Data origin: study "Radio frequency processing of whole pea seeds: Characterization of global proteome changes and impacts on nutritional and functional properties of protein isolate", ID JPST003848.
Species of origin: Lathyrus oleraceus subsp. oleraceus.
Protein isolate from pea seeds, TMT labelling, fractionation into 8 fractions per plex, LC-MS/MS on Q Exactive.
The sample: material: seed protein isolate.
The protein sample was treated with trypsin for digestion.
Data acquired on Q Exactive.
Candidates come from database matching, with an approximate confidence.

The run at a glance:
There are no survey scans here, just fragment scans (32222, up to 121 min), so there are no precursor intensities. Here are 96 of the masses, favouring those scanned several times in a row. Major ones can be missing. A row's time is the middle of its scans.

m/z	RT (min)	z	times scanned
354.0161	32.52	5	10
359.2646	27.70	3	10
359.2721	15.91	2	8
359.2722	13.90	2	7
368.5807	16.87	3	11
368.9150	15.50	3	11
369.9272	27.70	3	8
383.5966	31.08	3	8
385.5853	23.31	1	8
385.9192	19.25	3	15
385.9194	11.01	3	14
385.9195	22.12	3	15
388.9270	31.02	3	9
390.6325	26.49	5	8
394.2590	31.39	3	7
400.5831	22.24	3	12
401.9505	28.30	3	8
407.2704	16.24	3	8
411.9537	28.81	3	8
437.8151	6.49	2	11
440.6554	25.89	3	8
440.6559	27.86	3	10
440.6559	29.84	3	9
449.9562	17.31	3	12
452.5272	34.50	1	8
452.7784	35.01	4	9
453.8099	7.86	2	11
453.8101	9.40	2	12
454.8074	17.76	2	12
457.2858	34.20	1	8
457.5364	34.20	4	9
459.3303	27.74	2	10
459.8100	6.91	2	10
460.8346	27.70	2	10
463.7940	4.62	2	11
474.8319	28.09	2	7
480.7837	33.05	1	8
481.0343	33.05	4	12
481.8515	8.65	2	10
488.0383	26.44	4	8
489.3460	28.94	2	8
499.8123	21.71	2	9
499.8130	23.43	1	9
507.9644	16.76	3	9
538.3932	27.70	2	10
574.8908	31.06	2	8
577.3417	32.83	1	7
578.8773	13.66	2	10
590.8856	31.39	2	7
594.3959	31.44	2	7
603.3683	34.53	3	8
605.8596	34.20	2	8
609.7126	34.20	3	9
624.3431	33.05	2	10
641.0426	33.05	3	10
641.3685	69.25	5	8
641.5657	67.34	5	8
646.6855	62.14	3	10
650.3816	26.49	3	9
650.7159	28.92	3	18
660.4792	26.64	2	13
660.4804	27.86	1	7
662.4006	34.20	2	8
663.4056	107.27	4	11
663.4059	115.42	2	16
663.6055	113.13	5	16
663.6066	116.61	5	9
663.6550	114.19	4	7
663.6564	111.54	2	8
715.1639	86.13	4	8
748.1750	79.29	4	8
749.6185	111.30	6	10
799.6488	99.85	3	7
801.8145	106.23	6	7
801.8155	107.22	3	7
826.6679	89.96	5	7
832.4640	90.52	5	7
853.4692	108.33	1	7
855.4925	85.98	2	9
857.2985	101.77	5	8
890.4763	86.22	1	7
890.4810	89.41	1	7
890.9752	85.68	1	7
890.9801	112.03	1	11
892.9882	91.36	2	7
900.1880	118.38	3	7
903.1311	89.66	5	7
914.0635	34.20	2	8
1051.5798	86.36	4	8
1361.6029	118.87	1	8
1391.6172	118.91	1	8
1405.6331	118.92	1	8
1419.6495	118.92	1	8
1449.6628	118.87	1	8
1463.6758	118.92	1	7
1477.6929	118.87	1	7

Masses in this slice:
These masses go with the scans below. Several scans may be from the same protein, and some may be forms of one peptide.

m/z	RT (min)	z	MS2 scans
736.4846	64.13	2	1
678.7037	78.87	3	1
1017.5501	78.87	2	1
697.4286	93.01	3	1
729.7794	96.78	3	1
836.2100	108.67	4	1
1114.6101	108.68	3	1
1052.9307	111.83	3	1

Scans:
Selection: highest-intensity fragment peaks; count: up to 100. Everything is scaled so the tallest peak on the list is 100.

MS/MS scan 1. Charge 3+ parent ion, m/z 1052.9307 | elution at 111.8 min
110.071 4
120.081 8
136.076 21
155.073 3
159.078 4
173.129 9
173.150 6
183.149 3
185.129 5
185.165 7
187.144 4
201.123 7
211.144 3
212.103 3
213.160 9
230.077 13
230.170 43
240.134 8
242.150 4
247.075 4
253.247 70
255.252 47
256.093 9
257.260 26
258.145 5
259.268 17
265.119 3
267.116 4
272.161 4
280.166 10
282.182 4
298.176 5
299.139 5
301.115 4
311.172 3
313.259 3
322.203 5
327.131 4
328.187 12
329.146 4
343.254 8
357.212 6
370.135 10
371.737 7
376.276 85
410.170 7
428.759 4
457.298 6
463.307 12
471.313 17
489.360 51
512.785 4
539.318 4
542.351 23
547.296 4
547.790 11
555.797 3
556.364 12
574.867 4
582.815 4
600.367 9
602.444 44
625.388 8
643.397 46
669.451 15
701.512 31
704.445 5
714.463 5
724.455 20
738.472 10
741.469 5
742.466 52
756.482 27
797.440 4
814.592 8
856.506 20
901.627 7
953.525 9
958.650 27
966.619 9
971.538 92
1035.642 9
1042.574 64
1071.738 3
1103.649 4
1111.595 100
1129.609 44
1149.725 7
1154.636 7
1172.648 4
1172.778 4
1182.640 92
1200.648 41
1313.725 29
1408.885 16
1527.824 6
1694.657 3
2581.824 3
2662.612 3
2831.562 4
First choice: [+229.1629]-LQATVNDASALVDMYYTIGSLVLIK[+229.1629]
Estimated confidence: very high, 99%
Close rivals: none found
From: Dolichyl-diphosphooligosaccharide--protein glycosyltransferase subunit 2 (KIW84_032010, A0A9D5B1D2)
Peak assignments: 376.276 y1+ +K[+229.1629], 489.360 y2+ +I, 602.444 y3+ +L, 701.512 y4+ +V, 814.592 y5+ +L, 901.627 y6+ +S, 958.650 y7+ +G, 1071.738 y8+ +I, 1172.778 y9+ +T, 343.254 b1+ +[+229.1629]-L, 471.313 b2+ +Q, 542.351 b3+ +A, 643.397 b4+ +T, 742.466 b5+ +V, 856.506 b6+ +N, 971.538 b7+ +D, 1042.574 b8+ +A, 1129.609 b9+ +S, 1200.648 b10+ +A, 1313.725 b11+ +L, 1527.824 b13+ +VD, 625.388 b4-H2O+, 724.455 b5-H2O+, 953.525 b7-H2O+, 1111.595 b9-H2O+, 1182.640 b10-H2O+, 1172.648 a10+, 159.078 internal AS, 173.129 internal TV-CO, 185.129 internal AL, 185.165 internal LV-CO, 201.123 internal TV, 213.160 internal LV, 230.077 internal ND, 240.134 internal IGS-H2O, 247.075 internal DM, 258.145 internal IGS, 265.119 internal YT, 272.161 internal ATV, 299.139 internal YY-CO, 301.115 internal NDA, 327.131 internal YY, 328.187 internal LVD, 329.146 internal VND, 357.212 internal GSLV, 136.076 imm. Y, 230.170 tag ion
Further peaks fit a co-eluting peptide: [+229.1629]-NIVLSPLSLQLVLSIIAAGSEGPTQQQLLEFLHSK[+229.1629] (4+, m/z 1051.37): 457.298 b2+, 463.307 y2+, 556.364 b3+, 600.367 y3+, 669.451 b4+, 756.482 b5+, 966.619 b7+

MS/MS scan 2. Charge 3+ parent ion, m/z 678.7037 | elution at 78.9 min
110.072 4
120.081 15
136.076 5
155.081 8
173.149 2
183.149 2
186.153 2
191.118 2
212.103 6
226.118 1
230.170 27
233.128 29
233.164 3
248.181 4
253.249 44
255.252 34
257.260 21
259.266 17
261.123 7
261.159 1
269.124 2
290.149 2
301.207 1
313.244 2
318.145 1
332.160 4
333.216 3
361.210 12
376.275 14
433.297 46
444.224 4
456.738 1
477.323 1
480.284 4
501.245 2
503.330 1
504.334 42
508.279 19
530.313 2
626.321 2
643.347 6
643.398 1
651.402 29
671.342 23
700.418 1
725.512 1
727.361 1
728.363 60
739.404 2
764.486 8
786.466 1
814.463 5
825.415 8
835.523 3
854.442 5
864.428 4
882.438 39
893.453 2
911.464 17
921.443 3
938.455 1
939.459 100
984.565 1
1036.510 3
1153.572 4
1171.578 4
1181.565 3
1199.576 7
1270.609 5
First choice: [+229.1629]-MFYGPGGPYALFAGK[+229.1629]
Estimated confidence: very high, 99%
Close rivals: none found
From: Membrane steroid-binding protein 1 (KIW84_065398, A0A9D4WCW2)
Peak assignments: 376.275 y1+ +K[+229.1629], 433.297 y2+ +G, 504.334 y3+ +A, 651.402 y4+ +F, 764.486 y5+ +L, 835.523 y6+ +A, 361.210 b1+ +[+229.1629]-M, 508.279 b2+ +F, 671.342 b3+ +Y, 728.363 b4+ +G, 825.415 b5+ +P, 882.438 b6+ +G, 939.459 b7+ +G, 1036.510 b8+ +P, 1199.576 b9+ +Y, 1270.609 b10+ +A, 864.428 b6-H2O+, 921.443 b7-H2O+, 1181.565 b9-H2O+, 333.216 a1+, 480.284 a2+, 643.347 a3+, 854.442 a6+, 911.464 a7+, 1171.578 a9+, 155.081 internal GP, 212.103 internal GPG, 233.128 internal PY-CO, 233.164 internal LF-CO, 261.123 internal PY, 261.159 internal LF, 269.124 internal GPGG, 318.145 internal YGP, 332.160 internal PYA, 120.081 imm. F, 136.076 imm. Y, 230.170 tag ion

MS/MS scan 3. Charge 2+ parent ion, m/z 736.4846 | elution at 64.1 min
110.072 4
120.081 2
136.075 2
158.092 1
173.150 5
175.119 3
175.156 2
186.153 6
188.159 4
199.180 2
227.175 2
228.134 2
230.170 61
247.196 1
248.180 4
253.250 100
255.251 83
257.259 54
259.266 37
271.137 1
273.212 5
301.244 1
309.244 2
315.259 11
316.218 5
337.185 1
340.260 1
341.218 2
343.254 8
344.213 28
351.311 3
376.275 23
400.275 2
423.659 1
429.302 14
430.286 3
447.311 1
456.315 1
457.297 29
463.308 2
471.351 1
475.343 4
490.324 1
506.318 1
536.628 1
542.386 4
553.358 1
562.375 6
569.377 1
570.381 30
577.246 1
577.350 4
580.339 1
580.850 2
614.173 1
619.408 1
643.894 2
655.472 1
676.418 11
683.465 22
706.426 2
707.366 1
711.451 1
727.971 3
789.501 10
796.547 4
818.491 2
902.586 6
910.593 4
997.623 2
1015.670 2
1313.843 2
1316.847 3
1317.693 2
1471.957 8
First choice: [+229.1629]-NLLLINSVK[+229.1629]
Estimated confidence: very high, 99%
Close rivals: none found
From: REF/SRPP-like protein (KIW84_052887, A0A9D4WT07)
Peak assignments: 376.275 y1+ +K[+229.1629], 475.343 y2+ +V, 562.375 y3+ +S, 676.418 y4+ +N, 789.501 y5+ +I, 902.586 y6+ +L, 1015.670 y7+ +L, 344.213 b1+ +[+229.1629]-N, 457.297 b2+ +L, 570.381 b3+ +L, 683.465 b4+ +L, 796.547 b5+ +I, 910.593 b6+ +N, 997.623 b7+ +S, 553.358 b3-NH3+, 316.218 a1+, 429.302 a2+, 542.386 a3+, 655.472 a4+, 727.971 prec-NH3++, 1471.957 prec+, 340.260 internal LLL, 341.218 internal LIN, 230.170 tag ion

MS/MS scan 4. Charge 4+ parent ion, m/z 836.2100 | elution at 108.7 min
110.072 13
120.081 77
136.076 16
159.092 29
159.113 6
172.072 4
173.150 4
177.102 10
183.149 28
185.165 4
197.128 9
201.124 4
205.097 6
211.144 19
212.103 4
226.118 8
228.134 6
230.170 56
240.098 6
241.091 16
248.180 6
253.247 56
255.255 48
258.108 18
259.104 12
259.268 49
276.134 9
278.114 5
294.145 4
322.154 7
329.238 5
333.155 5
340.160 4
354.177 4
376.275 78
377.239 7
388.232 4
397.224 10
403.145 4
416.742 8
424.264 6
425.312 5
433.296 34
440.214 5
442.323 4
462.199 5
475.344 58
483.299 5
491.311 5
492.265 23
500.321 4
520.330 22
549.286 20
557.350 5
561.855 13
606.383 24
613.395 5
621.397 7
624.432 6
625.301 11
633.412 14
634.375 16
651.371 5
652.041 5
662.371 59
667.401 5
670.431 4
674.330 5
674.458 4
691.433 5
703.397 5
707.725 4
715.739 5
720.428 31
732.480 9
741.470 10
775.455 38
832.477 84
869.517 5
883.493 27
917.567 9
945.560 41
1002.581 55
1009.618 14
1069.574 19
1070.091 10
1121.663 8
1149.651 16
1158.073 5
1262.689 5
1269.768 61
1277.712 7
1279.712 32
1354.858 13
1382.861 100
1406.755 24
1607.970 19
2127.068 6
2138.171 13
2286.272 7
First choice: [+229.1629]-FDGLLGLGFQEISVGNSVPIWYNMVK[+229.1629]
Estimated confidence: very high, 99%
Close rivals: none found
From: Bifunctional AP-4-A phosphorylase/ADP sulfurylase (KIW84_014867, A0A9D5BP74)
Peak assignments: 376.275 y1+ +K[+229.1629], 475.344 y2+ +V, 606.383 y3+ +M, 720.428 y4+ +N, 883.493 y5+ +Y, 1069.574 y6+ +W, 1279.712 y8+ +PI, 377.239 b1+ +[+229.1629]-F, 492.265 b2+ +D, 549.286 b3+ +G, 662.371 b4+ +L, 775.455 b5+ +L, 832.477 b6+ +G, 945.560 b7+ +L, 1002.581 b8+ +G, 1149.651 b9+ +F, 1277.712 b10+ +Q, 1406.755 b11+ +E, 703.397 y4-NH3+, 1262.689 y8-NH3+, 634.375 a4+, 917.567 a7+, 1121.663 a9+, 172.072 internal GN, 177.102 internal GF-CO, 183.149 internal PI-CO, 197.128 internal VP, 201.124 internal IS, 205.097 internal GF, 211.144 internal PI, 228.134 internal GLG, 240.098 internal QE-H2O, 241.091 internal GNS-H2O, 258.108 internal QE, 259.104 internal GNS, 276.134 internal FQ, 278.114 internal YN, 333.155 internal GFQ, 397.224 internal PIW, 462.199 internal GFQE, 674.330 internal PIWYN, 120.081 imm. F, 136.076 imm. Y, 159.092 imm. W, 230.170 tag ion

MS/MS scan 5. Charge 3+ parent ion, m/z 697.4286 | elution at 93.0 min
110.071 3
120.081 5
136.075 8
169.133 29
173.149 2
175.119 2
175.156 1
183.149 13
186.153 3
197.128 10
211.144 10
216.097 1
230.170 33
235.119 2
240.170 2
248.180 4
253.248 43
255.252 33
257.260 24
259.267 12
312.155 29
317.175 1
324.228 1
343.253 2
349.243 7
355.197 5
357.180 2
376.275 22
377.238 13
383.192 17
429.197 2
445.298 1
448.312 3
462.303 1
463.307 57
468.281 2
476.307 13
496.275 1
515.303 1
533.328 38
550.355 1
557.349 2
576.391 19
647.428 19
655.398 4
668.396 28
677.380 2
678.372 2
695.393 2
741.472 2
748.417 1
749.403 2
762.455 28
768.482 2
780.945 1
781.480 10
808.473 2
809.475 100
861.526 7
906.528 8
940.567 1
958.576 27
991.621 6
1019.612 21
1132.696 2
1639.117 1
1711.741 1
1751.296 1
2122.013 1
First choice: [+229.1629]-FVGYLPLIPVDAISK[+229.1629]
Estimated confidence: very high, 99%
Close rivals: none found
From: REF/SRPP-like protein (KIW84_052887, A0A9D4WT07)
Peak assignments: 376.275 y1+ +K[+229.1629], 463.307 y2+ +S, 576.391 y3+ +I, 647.428 y4+ +A, 762.455 y5+ +D, 861.526 y6+ +V, 958.576 y7+ +P, 377.238 b1+ +[+229.1629]-F, 476.307 b2+ +V, 533.328 b3+ +G, 809.475 b5+ +YL, 906.528 b6+ +P, 1019.612 b7+ +L, 1132.696 b8+ +I, 445.298 y2-H2O+, 940.567 y7-H2O+, 349.243 a1+, 448.312 a2+, 781.480 a5+, 991.621 a7+, 169.133 internal PV-CO, 183.149 internal LP-CO, 197.128 internal PV, 211.144 internal LP, 312.155 internal PVD, 324.228 internal LPL, 383.192 internal PVDA, 496.275 internal PVDAI, 120.081 imm. F, 136.075 imm. Y, 230.170 tag ion

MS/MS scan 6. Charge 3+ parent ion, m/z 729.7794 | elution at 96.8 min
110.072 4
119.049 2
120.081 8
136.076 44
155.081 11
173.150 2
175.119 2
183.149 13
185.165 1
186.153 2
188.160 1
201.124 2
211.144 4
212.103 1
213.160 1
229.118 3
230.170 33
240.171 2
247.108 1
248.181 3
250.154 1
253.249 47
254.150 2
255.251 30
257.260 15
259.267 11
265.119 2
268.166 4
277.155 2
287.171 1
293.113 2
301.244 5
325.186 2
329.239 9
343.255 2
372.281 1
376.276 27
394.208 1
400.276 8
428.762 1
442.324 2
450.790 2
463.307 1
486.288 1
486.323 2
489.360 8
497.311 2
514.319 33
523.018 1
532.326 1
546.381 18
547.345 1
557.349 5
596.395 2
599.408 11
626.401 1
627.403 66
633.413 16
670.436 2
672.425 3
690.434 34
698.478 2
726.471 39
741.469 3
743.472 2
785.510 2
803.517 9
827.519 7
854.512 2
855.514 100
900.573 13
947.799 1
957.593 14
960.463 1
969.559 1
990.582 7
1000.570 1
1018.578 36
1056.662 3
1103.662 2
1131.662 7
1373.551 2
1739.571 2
First choice: [+229.1629]-VANLVEYLVGPLGSGLK[+229.1629]
Estimated confidence: very high, 99%
Close rivals: none found
From: Beta-adaptin-like protein (KIW84_050802, A0A9D4WKR5)
Peak assignments: 376.276 y1+ +K[+229.1629], 489.360 y2+ +L, 546.381 y3+ +G, 633.413 y4+ +S, 690.434 y5+ +G, 803.517 y6+ +L, 900.573 y7+ +P, 450.790 y7++, 957.593 y8+ +G, 1056.662 y9+ +V, 329.239 b1+ +[+229.1629]-V, 400.276 b2+ +A, 514.319 b3+ +N, 627.403 b4+ +L, 726.471 b5+ +V, 855.514 b6+ +E, 1018.578 b7+ +Y, 1131.662 b8+ +L, 672.425 y5-H2O+, 785.510 y6-H2O+, 1000.570 b7-H2O+, 301.244 a1+, 372.281 a2+, 486.323 a3+, 599.408 a4+, 698.478 a5+, 827.519 a6+, 990.582 a7+, 1103.662 a8+, 155.081 internal GP, 183.149 internal PL-CO, 185.165 internal LV-CO, 201.124 internal VE-CO, 211.144 internal PL, 213.160 internal LV, 229.118 internal VE, 254.150 internal VGP, 265.119 internal EY-CO, 268.166 internal GPL, 277.155 internal YL, 293.113 internal EY, 325.186 internal GPLG, 136.076 imm. Y, 230.170 tag ion

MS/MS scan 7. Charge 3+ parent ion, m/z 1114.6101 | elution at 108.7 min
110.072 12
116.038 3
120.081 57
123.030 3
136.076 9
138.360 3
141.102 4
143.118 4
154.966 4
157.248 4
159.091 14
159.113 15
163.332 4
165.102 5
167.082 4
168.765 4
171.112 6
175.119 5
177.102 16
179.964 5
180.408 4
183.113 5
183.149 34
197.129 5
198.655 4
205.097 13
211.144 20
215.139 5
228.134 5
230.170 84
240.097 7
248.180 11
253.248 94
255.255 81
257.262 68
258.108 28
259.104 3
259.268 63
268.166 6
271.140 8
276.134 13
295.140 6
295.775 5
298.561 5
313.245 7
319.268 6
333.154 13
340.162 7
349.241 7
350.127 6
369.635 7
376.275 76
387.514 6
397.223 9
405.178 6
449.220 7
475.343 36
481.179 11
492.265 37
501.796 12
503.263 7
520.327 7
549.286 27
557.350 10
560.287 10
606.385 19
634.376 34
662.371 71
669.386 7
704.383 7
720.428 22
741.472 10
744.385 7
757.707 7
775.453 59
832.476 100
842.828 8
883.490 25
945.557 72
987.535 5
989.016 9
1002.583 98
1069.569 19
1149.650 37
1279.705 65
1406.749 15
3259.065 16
The same neutral mass as scan 4, in a different charge state and at about the same time. The peaks in common include scan 4's b11+, y1+, y2+, y3+, y4+, y5+, y6+ and y8+.
First choice: [+229.1629]-FDGLLGLGFQEISVGNSVPIWYNMVK[+229.1629]
Estimated confidence: very high, 99%
Close rivals: none found
From: Bifunctional AP-4-A phosphorylase/ADP sulfurylase (KIW84_014867, A0A9D5BP74)
Peak assignments: 376.275 y1+ +K[+229.1629], 475.343 y2+ +V, 606.385 y3+ +M, 720.428 y4+ +N, 883.490 y5+ +Y, 1069.569 y6+ +W, 1279.705 y8+ +PI, 492.265 b2+ +[+229.1629]-FD, 549.286 b3+ +G, 662.371 b4+ +L, 775.453 b5+ +L, 832.476 b6+ +G, 945.557 b7+ +L, 1002.583 b8+ +G, 1149.650 b9+ +F, 1406.749 b11+ +QE, 349.241 a1+, 634.376 a4+, 143.118 internal GL-CO, 171.112 internal GL, 177.102 internal GF-CO, 183.149 internal PI-CO, 197.129 internal VP, 205.097 internal GF, 211.144 internal PI, 228.134 internal GLG, 240.097 internal QE-H2O, 258.108 internal QE, 259.104 internal GNS, 271.140 internal VGN, 276.134 internal FQ, 333.154 internal GFQ, 397.223 internal PIW, 405.178 internal FQE, 560.287 internal PIWY, 120.081 imm. F, 136.076 imm. Y, 159.091 imm. W, 230.170 tag ion

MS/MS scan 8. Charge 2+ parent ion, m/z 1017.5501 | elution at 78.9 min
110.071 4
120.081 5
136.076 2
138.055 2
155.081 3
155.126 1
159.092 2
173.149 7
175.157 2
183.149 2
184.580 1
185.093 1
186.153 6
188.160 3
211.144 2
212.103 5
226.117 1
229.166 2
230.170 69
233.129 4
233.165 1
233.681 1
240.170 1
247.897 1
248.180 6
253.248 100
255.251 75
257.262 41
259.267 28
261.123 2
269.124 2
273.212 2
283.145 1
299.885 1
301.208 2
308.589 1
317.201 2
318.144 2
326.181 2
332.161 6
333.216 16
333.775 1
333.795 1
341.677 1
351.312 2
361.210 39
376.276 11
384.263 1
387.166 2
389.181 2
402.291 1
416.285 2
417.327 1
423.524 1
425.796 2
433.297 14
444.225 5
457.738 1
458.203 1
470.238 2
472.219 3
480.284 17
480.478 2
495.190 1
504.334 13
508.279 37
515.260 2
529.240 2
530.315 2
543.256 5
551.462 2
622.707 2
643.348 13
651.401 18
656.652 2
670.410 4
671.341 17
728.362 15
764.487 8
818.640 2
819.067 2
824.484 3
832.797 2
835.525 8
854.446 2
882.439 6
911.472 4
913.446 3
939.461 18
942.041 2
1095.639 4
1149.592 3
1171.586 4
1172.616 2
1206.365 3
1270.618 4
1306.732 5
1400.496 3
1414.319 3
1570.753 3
Same neutral mass as scan 2, in a different charge state and at about the same time. Recurring here: scan 2's b7+, b10+, y1+, y2+, y3+, y4+, y5+ and y6+.
First choice: [+229.1629]-MFYGPGGPYALFAGK[+229.1629]
Estimated confidence: very high, 99%
Close rivals: none found
From: Membrane steroid-binding protein 1 (KIW84_065398, A0A9D4WCW2)
Peak assignments: 376.276 y1+ +K[+229.1629], 433.297 y2+ +G, 504.334 y3+ +A, 651.401 y4+ +F, 764.487 y5+ +L, 835.525 y6+ +A, 1095.639 y8+ +PY, 1306.732 y11+ +PGG, 361.210 b1+ +[+229.1629]-M, 508.279 b2+ +F, 671.341 b3+ +Y, 728.362 b4+ +G, 882.439 b6+ +PG, 939.461 b7+ +G, 1270.618 b10+ +PYA, 333.216 a1+, 480.284 a2+, 643.348 a3+, 854.446 a6+, 212.103 internal GPG, 269.124 internal GPGG, 318.144 internal YGP, 332.161 internal PYA, 389.181 internal GPYA, 472.219 internal PGGPY, 543.256 internal PGGPYA, 120.081 imm. F, 136.076 imm. Y, 230.170 tag ion

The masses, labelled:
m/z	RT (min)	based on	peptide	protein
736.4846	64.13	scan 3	[+229.1629]-NLLLINSVK[+229.1629]	REF/SRPP-like protein (A0A9D4WT07)
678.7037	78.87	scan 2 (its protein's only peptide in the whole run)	[+229.1629]-MFYGPGGPYALFAGK[+229.1629]	Membrane steroid-binding protein 1 (A0A9D4WCW2) (rests on one peptide)
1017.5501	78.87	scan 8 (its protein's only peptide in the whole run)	[+229.1629]-MFYGPGGPYALFAGK[+229.1629]	Membrane steroid-binding protein 1 (A0A9D4WCW2) (rests on one peptide)
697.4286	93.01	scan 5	[+229.1629]-FVGYLPLIPVDAISK[+229.1629]	REF/SRPP-like protein (A0A9D4WT07)
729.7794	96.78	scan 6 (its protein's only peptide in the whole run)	[+229.1629]-VANLVEYLVGPLGSGLK[+229.1629]	Beta-adaptin-like protein (A0A9D4WKR5) (rests on one peptide)
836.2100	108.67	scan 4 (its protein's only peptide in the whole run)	[+229.1629]-FDGLLGLGFQEISVGNSVPIWYNMVK[+229.1629]	Bifunctional AP-4-A phosphorylase/ADP sulfurylase (A0A9D5BP74) (rests on one peptide)
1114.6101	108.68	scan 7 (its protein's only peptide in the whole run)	[+229.1629]-FDGLLGLGFQEISVGNSVPIWYNMVK[+229.1629]	Bifunctional AP-4-A phosphorylase/ADP sulfurylase (A0A9D5BP74) (rests on one peptide)
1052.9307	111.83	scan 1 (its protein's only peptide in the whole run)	[+229.1629]-LQATVNDASALVDMYYTIGSLVLIK[+229.1629]	Dolichyl-diphosphooligosaccharide--protein glycosyltransferase subunit 2 (A0A9D5B1D2) (rests on one peptide)

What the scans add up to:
- Scans 3 and 5: 2 peptides of REF/SRPP-like protein (KIW84_052887, A0A9D4WT07). These scans cover residues 143-151 and 194-208 of its 230 residues.